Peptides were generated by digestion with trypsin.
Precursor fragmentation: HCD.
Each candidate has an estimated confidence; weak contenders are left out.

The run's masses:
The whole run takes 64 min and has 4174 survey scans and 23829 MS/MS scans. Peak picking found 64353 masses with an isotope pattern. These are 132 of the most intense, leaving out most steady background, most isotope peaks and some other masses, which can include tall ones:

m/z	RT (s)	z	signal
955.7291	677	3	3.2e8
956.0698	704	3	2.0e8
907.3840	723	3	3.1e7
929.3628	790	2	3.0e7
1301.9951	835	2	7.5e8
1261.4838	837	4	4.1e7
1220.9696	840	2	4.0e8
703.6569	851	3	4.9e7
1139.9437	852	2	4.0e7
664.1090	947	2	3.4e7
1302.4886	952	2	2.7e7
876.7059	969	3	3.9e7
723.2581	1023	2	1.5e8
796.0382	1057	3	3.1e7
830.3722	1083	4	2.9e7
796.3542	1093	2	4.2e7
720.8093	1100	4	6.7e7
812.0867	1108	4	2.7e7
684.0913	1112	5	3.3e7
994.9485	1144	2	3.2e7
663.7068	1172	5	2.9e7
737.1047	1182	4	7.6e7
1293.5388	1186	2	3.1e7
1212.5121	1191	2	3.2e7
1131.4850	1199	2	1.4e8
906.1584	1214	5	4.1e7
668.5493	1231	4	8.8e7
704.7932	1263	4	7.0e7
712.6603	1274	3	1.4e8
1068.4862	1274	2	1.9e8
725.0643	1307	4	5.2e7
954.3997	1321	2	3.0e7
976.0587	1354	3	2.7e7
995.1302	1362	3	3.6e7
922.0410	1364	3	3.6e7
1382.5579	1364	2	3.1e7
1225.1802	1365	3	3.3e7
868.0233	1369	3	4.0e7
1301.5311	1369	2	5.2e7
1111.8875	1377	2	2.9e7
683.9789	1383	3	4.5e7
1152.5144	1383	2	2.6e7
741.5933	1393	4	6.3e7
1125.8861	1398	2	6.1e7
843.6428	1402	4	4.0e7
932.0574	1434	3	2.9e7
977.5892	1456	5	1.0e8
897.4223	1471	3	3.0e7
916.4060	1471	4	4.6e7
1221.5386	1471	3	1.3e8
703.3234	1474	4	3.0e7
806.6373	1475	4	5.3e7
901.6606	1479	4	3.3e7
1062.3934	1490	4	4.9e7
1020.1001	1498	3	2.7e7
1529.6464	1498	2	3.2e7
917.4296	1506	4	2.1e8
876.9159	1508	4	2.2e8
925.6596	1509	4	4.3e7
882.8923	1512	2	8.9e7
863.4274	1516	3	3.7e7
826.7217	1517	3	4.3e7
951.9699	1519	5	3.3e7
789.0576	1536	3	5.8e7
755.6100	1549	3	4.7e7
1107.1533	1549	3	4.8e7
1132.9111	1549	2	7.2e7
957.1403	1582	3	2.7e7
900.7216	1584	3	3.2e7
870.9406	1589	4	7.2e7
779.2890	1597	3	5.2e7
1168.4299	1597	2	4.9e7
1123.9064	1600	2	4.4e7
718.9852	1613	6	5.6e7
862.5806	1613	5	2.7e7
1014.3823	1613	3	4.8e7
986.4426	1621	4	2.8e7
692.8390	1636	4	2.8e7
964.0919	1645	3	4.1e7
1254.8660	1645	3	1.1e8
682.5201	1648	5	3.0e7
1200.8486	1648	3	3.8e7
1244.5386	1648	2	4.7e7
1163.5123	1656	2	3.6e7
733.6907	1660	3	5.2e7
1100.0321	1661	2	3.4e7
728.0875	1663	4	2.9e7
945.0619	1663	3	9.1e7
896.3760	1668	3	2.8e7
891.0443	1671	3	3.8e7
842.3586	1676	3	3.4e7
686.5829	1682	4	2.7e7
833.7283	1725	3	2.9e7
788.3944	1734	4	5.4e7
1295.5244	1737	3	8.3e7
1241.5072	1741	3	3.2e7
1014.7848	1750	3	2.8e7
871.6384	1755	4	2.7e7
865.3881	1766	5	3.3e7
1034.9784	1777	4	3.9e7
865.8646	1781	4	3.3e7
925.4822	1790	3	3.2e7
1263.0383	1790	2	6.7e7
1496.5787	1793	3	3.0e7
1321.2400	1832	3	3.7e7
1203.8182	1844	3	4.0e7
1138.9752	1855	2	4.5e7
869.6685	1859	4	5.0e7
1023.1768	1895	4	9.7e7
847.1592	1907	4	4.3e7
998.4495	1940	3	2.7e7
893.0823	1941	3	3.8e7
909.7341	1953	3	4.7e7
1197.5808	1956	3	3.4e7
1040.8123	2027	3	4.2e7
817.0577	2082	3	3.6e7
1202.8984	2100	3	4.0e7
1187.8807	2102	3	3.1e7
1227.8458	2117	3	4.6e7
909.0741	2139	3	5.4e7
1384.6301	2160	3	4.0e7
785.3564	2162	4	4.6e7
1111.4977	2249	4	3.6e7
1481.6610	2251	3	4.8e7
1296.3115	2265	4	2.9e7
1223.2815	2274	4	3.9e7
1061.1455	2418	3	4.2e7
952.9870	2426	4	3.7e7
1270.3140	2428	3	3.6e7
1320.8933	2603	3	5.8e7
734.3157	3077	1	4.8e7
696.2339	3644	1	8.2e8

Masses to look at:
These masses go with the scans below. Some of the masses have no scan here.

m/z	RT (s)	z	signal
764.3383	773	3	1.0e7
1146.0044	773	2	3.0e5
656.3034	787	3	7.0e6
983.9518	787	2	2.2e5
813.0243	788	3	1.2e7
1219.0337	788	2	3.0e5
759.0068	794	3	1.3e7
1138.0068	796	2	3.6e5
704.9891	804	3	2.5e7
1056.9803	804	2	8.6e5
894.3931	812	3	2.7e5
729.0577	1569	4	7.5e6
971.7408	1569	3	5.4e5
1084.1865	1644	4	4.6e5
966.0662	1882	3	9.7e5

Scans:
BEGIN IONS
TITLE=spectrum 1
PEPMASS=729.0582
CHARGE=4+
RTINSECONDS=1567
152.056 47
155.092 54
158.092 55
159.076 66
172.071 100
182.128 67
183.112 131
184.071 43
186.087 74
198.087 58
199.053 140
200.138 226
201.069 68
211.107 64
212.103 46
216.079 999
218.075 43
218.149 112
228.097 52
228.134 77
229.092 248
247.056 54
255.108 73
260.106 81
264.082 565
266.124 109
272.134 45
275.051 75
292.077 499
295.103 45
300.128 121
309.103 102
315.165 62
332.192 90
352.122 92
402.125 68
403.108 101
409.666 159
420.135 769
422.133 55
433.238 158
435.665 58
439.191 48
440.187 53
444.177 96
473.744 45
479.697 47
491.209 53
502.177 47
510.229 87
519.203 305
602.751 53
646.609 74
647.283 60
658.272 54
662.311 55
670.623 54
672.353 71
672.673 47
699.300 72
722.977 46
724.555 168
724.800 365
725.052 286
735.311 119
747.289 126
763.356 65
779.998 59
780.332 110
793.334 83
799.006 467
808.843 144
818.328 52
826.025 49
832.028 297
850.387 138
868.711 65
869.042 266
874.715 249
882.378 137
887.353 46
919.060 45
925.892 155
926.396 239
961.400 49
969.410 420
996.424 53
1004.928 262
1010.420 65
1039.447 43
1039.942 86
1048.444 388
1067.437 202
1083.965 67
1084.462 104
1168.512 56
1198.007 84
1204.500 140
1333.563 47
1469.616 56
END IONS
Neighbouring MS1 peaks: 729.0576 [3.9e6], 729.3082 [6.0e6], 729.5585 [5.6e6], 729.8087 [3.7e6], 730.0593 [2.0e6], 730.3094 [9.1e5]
Rank 1: C(+57.02)MQVGGNASASSFFHQHGC(+57.02)STNDTNAK
Estimated confidence: confident
Ions assigned: 158.092 -> int NA-CO | 159.076 -> int AS | 172.071 -> int GN | 186.087 -> int NA | 200.138 -> y2-H2O+ | 218.149 -> y2+ | 228.134 -> int QV | 229.092 -> int GGN | 260.106 -> int MQ | 264.082 -> a2+ | 266.124 -> y5-NH3++ | 292.077 -> b2+ | 300.128 -> int GGNA | 315.165 -> y3-NH3+ | 332.192 -> y3+ | 402.125 -> b3-H2O+ | 403.108 -> b3-NH3+ | 420.135 -> b3+ | 433.238 -> y4+ | 491.209 -> a4+ | 502.177 -> b4-NH3+ | 519.203 -> b4+ | 602.751 -> y11++ | 646.609 -> y17+++ | 658.272 -> y12-NH3++ | 662.311 -> y6+ | 699.300 -> y19+++ | 722.977 -> y20+++ | 724.555 -> precursor-H2O++++ | 724.800 -> precursor-NH3++++ | 725.052 -> precursor-NH3++++ isotope | 735.311 -> y13++ | 747.289 -> b7+ | 763.356 -> y7+ | 779.998 -> y22+++ | 780.332 -> y22+++ isotope | 799.006 -> y23+++ | 808.843 -> y14++ | 818.328 -> b8+ | 832.028 -> y24+++ | 850.387 -> y8+ | 874.715 -> y25+++ | 882.378 -> y15++ | 887.353 -> b9-H2O+ | 925.892 -> y16++ | 926.396 -> y16++ isotope | 969.410 -> y17++ | 996.424 -> y18-NH3++ | 1004.928 -> y18++ | 1010.420 -> y9+ | 1039.447 -> y19-H2O++ | 1039.942 -> y19-H2O++ isotope | 1048.444 -> y19++ | 1067.437 -> y10+ | 1083.965 -> y20++ | 1084.462 -> y20++ isotope | 1198.007 -> y23++ | 1204.500 -> y11+ | 1469.616 -> y13+

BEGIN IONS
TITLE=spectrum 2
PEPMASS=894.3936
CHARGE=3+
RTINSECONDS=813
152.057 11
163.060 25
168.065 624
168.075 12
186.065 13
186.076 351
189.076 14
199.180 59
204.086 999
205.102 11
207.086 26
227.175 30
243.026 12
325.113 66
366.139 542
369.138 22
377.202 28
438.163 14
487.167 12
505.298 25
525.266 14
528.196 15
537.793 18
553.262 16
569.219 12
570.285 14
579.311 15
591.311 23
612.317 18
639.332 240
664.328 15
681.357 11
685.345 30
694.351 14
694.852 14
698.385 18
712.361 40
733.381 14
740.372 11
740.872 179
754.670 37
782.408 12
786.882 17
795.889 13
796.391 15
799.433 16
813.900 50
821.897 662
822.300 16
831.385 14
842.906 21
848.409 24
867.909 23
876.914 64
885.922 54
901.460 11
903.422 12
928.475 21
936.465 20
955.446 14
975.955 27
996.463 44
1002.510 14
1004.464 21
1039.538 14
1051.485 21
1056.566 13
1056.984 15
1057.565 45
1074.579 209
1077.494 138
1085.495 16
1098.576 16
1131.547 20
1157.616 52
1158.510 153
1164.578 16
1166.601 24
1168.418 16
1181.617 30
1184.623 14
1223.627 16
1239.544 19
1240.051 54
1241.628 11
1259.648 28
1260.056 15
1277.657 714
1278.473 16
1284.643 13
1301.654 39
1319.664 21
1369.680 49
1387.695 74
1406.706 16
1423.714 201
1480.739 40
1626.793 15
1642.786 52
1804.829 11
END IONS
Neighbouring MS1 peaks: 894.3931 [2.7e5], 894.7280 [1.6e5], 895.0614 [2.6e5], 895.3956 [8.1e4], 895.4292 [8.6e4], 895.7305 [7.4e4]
Rank 1: LIDNN(+1606.59)KTEK
Estimated confidence: probable
Ions assigned: 168.065 -> HexNAc-2H2O | 186.076 -> HexNAc-H2O | 199.180 -> a2+ | 204.086 -> HexNAc | 227.175 -> b2+ | 366.139 -> HexHexNAc | 377.202 -> y3+ | 505.298 -> y4+ | 528.196 -> Hex2HexNAc | 537.793 -> Y0++ | 553.262 -> b5-NH3+ | 570.285 -> b5+ | 639.332 -> Y1++ | 681.357 -> b6-NH3+ | 698.385 -> b6+ | 712.361 -> Y1+Fuc++ | 733.381 -> y6+ | 740.872 -> Y2++ | 782.408 -> b7-NH3+ | 799.433 -> b7+ | 813.900 -> Y2+Fuc++ | 821.897 -> Y3++ | 831.385 -> y7-NH3+ | 848.409 -> y7+ | 928.475 -> b8+ | 1074.579 -> Y0+ | 1277.657 -> Y1+ | 1423.714 -> Y1+Fuc+ | 1480.739 -> Y2+ | 1626.793 -> Y2+Fuc+ | 1642.786 -> Y3+ | 1804.829 -> Y4+

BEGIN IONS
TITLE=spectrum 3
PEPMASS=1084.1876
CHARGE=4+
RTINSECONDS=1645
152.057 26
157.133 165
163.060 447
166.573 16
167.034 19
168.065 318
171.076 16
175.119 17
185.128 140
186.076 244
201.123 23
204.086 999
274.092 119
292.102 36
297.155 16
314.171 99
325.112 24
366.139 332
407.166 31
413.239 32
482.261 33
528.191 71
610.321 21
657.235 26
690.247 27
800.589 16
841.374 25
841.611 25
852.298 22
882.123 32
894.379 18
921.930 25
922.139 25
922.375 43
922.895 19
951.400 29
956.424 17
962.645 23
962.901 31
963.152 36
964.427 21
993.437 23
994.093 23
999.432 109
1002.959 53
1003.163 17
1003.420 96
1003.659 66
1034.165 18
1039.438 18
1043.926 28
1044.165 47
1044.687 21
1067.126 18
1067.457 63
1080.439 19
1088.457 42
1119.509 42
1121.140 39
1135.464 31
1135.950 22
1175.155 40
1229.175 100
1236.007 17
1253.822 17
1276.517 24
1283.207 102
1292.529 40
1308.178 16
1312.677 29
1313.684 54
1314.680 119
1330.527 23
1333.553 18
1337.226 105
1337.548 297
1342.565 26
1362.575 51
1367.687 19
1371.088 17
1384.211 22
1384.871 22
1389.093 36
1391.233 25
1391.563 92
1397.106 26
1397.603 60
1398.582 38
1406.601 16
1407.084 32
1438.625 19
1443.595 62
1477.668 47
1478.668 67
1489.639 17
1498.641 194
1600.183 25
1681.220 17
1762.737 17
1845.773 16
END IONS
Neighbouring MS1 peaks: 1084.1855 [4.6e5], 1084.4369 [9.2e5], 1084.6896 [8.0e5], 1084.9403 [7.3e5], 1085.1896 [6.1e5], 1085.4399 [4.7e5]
Rank 1: ALEVNTVTC(+57.02)QLNC(+57.02)SDHGHC(+57.02)DSFTK plus an N-glycan near 1541 Da; its composition is open
Estimated confidence: probable
Ions assigned: 157.133 -> a2+ | 168.065 -> HexNAc-2H2O | 185.128 -> b2+ | 186.076 -> HexNAc-H2O | 201.123 -> int TV | 204.086 -> HexNAc | 314.171 -> b3+ | 366.139 -> HexHexNAc | 413.239 -> b4+ | 482.261 -> y4+ | 528.191 -> Hex2HexNAc | 610.321 -> b6-H2O+ | 800.589 -> Y2++++ | 894.379 -> y7+ | 922.139 -> Y5++++ | 951.400 -> y8+ | 999.432 -> Y1+++ | 1067.126 -> Y2+++ | 1067.457 -> Y2+++ isotope | 1088.457 -> y9+ | 1121.140 -> Y3+++ | 1175.155 -> Y4+++ | 1229.175 -> Y5+++ | 1397.106 -> Y0++ | 1397.603 -> Y0++ isotope | 1498.641 -> Y1++ | 1600.183 -> Y2++ | 1681.220 -> Y3++

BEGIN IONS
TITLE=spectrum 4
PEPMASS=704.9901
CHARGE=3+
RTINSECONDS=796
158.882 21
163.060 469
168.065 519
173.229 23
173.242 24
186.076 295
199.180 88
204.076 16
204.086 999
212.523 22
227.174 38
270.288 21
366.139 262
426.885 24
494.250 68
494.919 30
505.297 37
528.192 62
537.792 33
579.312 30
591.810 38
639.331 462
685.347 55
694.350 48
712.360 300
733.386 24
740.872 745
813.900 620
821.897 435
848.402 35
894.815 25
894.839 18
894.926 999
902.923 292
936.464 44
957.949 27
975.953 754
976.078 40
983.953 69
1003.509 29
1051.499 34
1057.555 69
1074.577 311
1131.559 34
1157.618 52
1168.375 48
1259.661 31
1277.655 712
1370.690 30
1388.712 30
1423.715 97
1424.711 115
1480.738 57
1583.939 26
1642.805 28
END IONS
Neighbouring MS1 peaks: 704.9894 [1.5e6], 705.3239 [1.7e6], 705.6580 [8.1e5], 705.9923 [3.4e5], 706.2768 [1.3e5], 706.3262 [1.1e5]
Rank 1: LIDNN(+1038.38)KTEK
Estimated confidence: probable
Ions assigned: 168.065 -> HexNAc-2H2O | 186.076 -> HexNAc-H2O | 199.180 -> a2+ | 204.086 -> HexNAc | 227.174 -> b2+ | 366.139 -> HexHexNAc | 494.250 -> Y2+++ | 505.297 -> y4+ | 528.192 -> Hex2HexNAc | 537.792 -> Y0++ | 639.331 -> Y1++ | 712.360 -> Y1+Fuc++ | 733.386 -> y6+ | 740.872 -> Y2++ | 813.900 -> Y2+Fuc++ | 821.897 -> Y3++ | 848.402 -> y7+ | 902.923 -> Y4++ | 983.953 -> Y5++ | 1074.577 -> Y0+ | 1277.655 -> Y1+ | 1423.715 -> Y1+Fuc+ | 1424.711 -> Y1+Fuc+ isotope | 1480.738 -> Y2+ | 1642.805 -> Y3+

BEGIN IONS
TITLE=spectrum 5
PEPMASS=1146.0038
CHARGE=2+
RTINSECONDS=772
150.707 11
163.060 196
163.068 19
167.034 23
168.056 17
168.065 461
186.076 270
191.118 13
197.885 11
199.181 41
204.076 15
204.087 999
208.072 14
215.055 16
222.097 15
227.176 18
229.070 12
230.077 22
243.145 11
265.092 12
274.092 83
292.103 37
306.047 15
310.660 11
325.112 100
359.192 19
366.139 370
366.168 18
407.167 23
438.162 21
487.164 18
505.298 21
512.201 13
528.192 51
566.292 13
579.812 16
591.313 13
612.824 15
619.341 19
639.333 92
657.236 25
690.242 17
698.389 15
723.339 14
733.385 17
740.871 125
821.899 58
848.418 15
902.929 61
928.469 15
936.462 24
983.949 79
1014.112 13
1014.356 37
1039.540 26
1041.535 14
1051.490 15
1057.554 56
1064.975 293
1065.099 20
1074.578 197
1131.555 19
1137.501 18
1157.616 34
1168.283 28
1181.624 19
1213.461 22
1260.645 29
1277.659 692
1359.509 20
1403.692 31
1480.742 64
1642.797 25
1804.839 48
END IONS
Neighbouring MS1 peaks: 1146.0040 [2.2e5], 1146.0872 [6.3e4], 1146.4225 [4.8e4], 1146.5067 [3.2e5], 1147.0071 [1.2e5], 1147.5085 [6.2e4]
Rank 1: LIDNNKTEK, glycosylated (about 1216 Da of glycan, composition uncertain)
Estimated confidence: probable
Ions assigned: 168.065 -> HexNAc-2H2O | 186.076 -> HexNAc-H2O | 199.181 -> a2+ | 204.087 -> HexNAc | 227.176 -> b2+ | 230.077 -> int DN | 243.145 -> int NK | 359.192 -> y3-H2O+ | 366.139 -> HexHexNAc | 505.298 -> y4+ | 528.192 -> Hex2HexNAc | 619.341 -> y5+ | 639.333 -> Y1++ | 698.389 -> b6+ | 733.385 -> y6+ | 740.871 -> Y2++ | 821.899 -> Y3++ | 848.418 -> y7+ | 902.929 -> Y4++ | 928.469 -> b8+ | 983.949 -> Y5++ | 1074.578 -> Y0+ | 1277.659 -> Y1+ | 1480.742 -> Y2+ | 1642.797 -> Y3+ | 1804.839 -> Y4+

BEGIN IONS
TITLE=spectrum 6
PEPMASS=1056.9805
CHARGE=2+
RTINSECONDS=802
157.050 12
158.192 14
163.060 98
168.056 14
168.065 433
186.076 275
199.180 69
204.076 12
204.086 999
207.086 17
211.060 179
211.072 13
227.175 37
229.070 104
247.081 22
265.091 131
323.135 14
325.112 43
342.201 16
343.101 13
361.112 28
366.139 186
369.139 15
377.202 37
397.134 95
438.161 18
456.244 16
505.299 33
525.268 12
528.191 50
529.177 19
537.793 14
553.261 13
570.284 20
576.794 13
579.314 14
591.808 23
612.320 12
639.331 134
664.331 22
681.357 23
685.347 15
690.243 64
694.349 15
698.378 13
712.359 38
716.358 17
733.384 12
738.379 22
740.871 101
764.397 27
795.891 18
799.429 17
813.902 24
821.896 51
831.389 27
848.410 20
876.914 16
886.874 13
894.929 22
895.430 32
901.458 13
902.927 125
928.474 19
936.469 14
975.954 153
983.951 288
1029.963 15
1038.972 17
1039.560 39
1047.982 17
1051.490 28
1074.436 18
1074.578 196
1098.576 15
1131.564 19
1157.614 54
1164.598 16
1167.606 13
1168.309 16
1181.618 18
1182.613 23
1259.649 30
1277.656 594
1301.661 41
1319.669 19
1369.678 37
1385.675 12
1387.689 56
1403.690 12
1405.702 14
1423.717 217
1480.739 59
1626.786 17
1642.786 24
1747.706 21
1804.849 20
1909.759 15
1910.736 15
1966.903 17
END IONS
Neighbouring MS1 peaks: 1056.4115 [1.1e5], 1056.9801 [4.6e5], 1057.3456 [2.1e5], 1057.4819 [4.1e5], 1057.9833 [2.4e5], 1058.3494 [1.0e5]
Rank 1: LIDNN(+1038.38)KTEK
Estimated confidence: probable
Ions assigned: 168.065 -> HexNAc-2H2O | 186.076 -> HexNAc-H2O | 199.180 -> a2+ | 204.086 -> HexNAc | 227.175 -> b2+ | 342.201 -> b3+ | 366.139 -> HexHexNAc | 377.202 -> y3+ | 456.244 -> b4+ | 505.299 -> y4+ | 528.191 -> Hex2HexNAc | 537.793 -> Y0++ | 553.261 -> b5-NH3+ | 570.284 -> b5+ | 639.331 -> Y1++ | 681.357 -> b6-NH3+ | 698.378 -> b6+ | 712.359 -> Y1+Fuc++ | 716.358 -> y6-NH3+ | 733.384 -> y6+ | 740.871 -> Y2++ | 799.429 -> b7+ | 813.902 -> Y2+Fuc++ | 821.896 -> Y3++ | 831.389 -> y7-NH3+ | 848.410 -> y7+ | 902.927 -> Y4++ | 928.474 -> b8+ | 983.951 -> Y5++ | 1074.578 -> Y0+ | 1277.656 -> Y1+ | 1423.717 -> Y1+Fuc+ | 1480.739 -> Y2+ | 1626.786 -> Y2+Fuc+ | 1642.786 -> Y3+ | 1804.849 -> Y4+ | 1966.903 -> Y5+

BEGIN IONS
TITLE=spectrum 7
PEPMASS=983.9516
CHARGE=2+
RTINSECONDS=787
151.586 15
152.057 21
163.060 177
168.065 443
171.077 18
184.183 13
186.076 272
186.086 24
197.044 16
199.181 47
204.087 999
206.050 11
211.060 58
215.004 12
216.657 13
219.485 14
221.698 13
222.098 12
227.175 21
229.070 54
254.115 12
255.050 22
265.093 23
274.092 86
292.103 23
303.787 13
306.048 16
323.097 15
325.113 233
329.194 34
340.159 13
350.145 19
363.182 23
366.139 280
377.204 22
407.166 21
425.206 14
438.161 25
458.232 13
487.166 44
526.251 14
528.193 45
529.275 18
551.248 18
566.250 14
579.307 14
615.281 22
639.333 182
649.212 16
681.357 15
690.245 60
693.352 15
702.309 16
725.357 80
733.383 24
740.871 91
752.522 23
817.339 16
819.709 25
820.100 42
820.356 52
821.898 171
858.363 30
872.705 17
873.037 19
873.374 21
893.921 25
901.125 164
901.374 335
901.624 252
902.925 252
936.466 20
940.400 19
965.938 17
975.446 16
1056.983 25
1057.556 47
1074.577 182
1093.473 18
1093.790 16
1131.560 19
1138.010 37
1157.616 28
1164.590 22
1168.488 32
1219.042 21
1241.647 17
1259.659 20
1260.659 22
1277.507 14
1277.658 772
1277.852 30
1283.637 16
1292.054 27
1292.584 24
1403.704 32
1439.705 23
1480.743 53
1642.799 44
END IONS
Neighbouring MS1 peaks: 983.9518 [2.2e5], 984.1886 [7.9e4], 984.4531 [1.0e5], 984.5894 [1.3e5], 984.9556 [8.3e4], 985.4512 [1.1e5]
Rank 1: LIDNNKTEK plus an N-glycan near 892 Da; its composition is open
Estimated confidence: probable
Ions assigned: 168.065 -> HexNAc-2H2O | 186.076 -> HexNAc-H2O | 199.181 -> a2+ | 204.087 -> HexNAc | 227.175 -> b2+ | 366.139 -> HexHexNAc | 377.204 -> y3+ | 528.193 -> Hex2HexNAc | 639.333 -> Y1++ | 681.357 -> b6-NH3+ | 733.383 -> y6+ | 740.871 -> Y2++ | 821.898 -> Y3++ | 902.925 -> Y4++ | 1074.577 -> Y0+ | 1277.658 -> Y1+ | 1480.743 -> Y2+ | 1642.799 -> Y3+

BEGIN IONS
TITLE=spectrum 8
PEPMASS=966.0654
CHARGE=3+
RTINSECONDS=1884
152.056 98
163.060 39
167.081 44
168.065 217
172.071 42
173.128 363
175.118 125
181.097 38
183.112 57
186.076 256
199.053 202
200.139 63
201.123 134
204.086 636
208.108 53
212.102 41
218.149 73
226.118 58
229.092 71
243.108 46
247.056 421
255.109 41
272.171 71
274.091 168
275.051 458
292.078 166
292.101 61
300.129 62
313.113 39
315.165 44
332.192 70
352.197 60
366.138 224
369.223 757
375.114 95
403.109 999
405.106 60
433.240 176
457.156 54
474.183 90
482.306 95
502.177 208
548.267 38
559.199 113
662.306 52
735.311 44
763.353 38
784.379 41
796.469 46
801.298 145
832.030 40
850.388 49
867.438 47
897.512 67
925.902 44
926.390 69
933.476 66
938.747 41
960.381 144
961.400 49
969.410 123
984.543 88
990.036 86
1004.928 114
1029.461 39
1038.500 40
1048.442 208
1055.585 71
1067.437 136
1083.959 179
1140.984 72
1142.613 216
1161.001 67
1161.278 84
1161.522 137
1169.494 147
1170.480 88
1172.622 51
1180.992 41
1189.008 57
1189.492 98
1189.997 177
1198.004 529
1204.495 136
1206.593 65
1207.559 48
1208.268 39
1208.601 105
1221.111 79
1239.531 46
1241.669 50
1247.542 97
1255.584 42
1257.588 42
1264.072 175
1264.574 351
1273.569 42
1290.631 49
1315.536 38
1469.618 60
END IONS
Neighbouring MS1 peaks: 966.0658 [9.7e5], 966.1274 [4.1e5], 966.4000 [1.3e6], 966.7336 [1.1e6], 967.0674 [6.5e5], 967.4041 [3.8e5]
Relative to scan 1, this peptide measures about 17.03 Da lighter. Recurring here: scan 1's y13++, y16++, y17++, y18++, y19++, y20++, y23++ and y24+++. Moved by the same mass: that scan's b2+ to 275.051, b3+ to 403.109, b4+ to 502.177, b8+ to 801.298.
Rank 1: C(+39.99)MQVGGNASASSFFHQHGC(+57.02)STNDTNAK
Estimated confidence: likely
Ions assigned: 172.071 -> int GN | 200.139 -> y2-H2O+ | 201.123 -> y2-NH3+ | 218.149 -> y2+ | 229.092 -> int GGN | 243.108 -> int GNA | 247.056 -> a2+ | 275.051 -> b2+ | 300.129 -> int GGNA | 315.165 -> y3-NH3+ | 332.192 -> y3+ | 375.114 -> a3+ | 403.109 -> b3+ | 433.240 -> y4+ | 474.183 -> a4+ | 502.177 -> b4+ | 548.267 -> y5+ | 559.199 -> b5+ | 662.306 -> y6+ | 735.311 -> y13++ | 763.353 -> y7+ | 801.298 -> b8+ | 832.030 -> y24+++ | 850.388 -> y8+ | 925.902 -> y16++ | 960.381 -> precursor-NH3+++ | 969.410 -> y17++ | 1004.928 -> y18++ | 1048.442 -> y19++ | 1067.437 -> y10+ | 1083.959 -> y20++ | 1140.984 -> y21++ | 1169.494 -> y22++ | 1189.008 -> y23-H2O++ | 1189.492 -> y23-NH3++ | 1189.997 -> y23-NH3++ isotope | 1198.004 -> y23++ | 1204.495 -> y11+ | 1247.542 -> y24++ | 1315.536 -> y12-NH3+ | 1469.618 -> y13+

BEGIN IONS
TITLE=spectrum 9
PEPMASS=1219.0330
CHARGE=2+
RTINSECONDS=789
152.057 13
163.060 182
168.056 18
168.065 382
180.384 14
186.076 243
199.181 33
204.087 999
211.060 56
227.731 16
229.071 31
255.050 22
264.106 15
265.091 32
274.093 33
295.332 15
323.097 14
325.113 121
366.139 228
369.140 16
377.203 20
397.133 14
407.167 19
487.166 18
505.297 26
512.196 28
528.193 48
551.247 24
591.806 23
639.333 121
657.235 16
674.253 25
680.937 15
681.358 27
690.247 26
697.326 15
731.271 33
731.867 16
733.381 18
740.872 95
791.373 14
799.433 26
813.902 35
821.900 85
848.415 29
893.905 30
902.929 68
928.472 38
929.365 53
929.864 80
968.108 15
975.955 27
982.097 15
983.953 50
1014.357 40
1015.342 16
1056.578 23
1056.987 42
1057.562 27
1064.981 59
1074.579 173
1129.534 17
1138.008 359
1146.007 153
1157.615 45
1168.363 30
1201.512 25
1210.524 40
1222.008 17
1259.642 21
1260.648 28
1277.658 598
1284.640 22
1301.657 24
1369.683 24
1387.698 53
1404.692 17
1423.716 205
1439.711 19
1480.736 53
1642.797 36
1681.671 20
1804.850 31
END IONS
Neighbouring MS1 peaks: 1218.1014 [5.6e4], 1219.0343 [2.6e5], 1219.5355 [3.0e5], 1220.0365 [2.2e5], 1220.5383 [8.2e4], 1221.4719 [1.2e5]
Rank 1: LIDNN(+1362.48)KTEK
Estimated confidence: probable
Ions assigned: 168.065 -> HexNAc-2H2O | 186.076 -> HexNAc-H2O | 199.181 -> a2+ | 204.087 -> HexNAc | 366.139 -> HexHexNAc | 377.203 -> y3+ | 505.297 -> y4+ | 512.196 -> HexHexNAcFuc | 528.193 -> Hex2HexNAc | 639.333 -> Y1++ | 681.358 -> b6-NH3+ | 733.381 -> y6+ | 740.872 -> Y2++ | 799.433 -> b7+ | 813.902 -> Y2+Fuc++ | 821.900 -> Y3++ | 848.415 -> y7+ | 902.929 -> Y4++ | 928.472 -> b8+ | 983.953 -> Y5++ | 1074.579 -> Y0+ | 1277.658 -> Y1+ | 1423.716 -> Y1+Fuc+ | 1480.736 -> Y2+ | 1642.797 -> Y3+ | 1804.850 -> Y4+

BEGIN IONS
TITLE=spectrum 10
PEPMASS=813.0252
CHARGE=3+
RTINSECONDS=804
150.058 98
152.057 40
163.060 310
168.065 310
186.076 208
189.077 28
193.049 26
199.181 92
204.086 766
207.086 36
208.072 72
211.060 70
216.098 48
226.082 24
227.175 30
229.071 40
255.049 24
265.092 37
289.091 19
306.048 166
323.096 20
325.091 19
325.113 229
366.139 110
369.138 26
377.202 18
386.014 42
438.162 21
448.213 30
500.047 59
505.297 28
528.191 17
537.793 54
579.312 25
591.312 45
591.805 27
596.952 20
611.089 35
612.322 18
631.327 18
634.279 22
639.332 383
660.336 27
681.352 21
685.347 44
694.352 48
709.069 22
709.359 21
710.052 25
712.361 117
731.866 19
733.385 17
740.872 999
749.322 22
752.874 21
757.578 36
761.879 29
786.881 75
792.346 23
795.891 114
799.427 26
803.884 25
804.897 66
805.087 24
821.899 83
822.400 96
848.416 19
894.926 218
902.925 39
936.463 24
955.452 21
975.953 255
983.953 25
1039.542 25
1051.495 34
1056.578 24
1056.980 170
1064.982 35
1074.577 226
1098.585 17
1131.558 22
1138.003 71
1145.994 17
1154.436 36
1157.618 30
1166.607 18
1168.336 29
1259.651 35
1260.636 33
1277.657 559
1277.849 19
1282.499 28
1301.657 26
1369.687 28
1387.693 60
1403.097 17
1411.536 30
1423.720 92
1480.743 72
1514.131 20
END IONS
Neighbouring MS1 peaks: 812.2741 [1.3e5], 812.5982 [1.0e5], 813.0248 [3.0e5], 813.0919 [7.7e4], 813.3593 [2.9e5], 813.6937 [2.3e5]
Rank 1: LIDNN(+1362.48)KTEK
Estimated confidence: probable
Ions assigned: 168.065 -> HexNAc-2H2O | 186.076 -> HexNAc-H2O | 199.181 -> a2+ | 204.086 -> HexNAc | 227.175 -> b2+ | 366.139 -> HexHexNAc | 377.202 -> y3+ | 505.297 -> y4+ | 528.191 -> Hex2HexNAc | 537.793 -> Y0++ | 639.332 -> Y1++ | 681.352 -> b6-NH3+ | 712.361 -> Y1+Fuc++ | 733.385 -> y6+ | 740.872 -> Y2++ | 799.427 -> b7+ | 821.899 -> Y3++ | 822.400 -> Y3++ isotope | 848.416 -> y7+ | 902.925 -> Y4++ | 983.953 -> Y5++ | 1074.577 -> Y0+ | 1277.657 -> Y1+ | 1423.720 -> Y1+Fuc+ | 1480.743 -> Y2+

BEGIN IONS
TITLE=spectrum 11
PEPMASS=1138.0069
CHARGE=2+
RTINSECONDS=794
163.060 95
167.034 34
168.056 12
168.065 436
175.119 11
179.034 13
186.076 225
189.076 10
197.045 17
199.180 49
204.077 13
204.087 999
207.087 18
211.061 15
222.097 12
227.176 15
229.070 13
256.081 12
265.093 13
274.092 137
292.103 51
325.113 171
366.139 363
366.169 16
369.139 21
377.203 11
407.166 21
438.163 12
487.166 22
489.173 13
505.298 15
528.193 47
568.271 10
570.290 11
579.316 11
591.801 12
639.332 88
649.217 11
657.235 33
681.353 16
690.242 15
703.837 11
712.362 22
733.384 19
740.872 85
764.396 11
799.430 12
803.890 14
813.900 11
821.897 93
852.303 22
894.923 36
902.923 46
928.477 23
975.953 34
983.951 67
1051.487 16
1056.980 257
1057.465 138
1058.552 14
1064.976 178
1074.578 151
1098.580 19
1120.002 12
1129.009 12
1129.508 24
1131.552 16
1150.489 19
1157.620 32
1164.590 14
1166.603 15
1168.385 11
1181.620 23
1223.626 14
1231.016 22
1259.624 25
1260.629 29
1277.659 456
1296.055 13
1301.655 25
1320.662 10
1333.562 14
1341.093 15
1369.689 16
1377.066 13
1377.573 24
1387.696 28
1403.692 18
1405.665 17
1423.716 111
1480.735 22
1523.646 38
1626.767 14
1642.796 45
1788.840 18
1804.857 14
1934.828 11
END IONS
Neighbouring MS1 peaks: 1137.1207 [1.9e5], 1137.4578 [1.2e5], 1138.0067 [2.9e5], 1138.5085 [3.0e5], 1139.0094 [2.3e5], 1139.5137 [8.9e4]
Rank 1: LIDNNKTEK plus an N-glycan near 1200 Da; its composition is open
Estimated confidence: probable
Ions assigned: 168.065 -> HexNAc-2H2O | 186.076 -> HexNAc-H2O | 199.180 -> a2+ | 204.087 -> HexNAc | 227.176 -> b2+ | 366.139 -> HexHexNAc | 377.203 -> y3+ | 505.298 -> y4+ | 528.193 -> Hex2HexNAc | 570.290 -> b5+ | 639.332 -> Y1++ | 681.353 -> b6-NH3+ | 712.362 -> Y1+Fuc++ | 733.384 -> y6+ | 740.872 -> Y2++ | 799.430 -> b7+ | 813.900 -> Y2+Fuc++ | 821.897 -> Y3++ | 902.923 -> Y4++ | 928.477 -> b8+ | 983.951 -> Y5++ | 1074.578 -> Y0+ | 1277.659 -> Y1+ | 1423.716 -> Y1+Fuc+ | 1480.735 -> Y2+ | 1642.796 -> Y3+ | 1804.857 -> Y4+

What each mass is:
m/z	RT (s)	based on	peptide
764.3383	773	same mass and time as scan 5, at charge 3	LIDNNKTEK with an N-glycan of about 1216 Da, composition not settled
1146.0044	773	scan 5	LIDNNKTEK carrying about 1216 Da of N-glycan of unsettled composition
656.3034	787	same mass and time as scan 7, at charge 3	LIDNNKTEK plus an N-glycan near 892 Da; its composition is open
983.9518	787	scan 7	LIDNNKTEK with an N-glycan of about 892 Da, composition not settled
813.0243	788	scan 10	LIDNN(+1362.48)KTEK
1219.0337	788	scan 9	LIDNN(+1362.48)KTEK
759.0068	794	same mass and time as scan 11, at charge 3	LIDNNKTEK plus an N-glycan near 1200 Da; its composition is open
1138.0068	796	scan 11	LIDNNKTEK carrying about 1200 Da of N-glycan of unsettled composition
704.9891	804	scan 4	LIDNN(+1038.38)KTEK
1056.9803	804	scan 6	LIDNN(+1038.38)KTEK
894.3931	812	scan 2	LIDNN(+1606.59)KTEK
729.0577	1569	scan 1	C(+57.02)MQVGGNASASSFFHQHGC(+57.02)STNDTNAK
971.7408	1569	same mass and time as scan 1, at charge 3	C(+57.02)MQVGGNASASSFFHQHGC(+57.02)STNDTNAK
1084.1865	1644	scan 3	ALEVNTVTC(+57.02)QLNC(+57.02)SDHGHC(+57.02)DSFTK with an N-glycan of about 1541 Da, composition not settled
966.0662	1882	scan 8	C(+39.99)MQVGGNASASSFFHQHGC(+57.02)STNDTNAK (uncertain)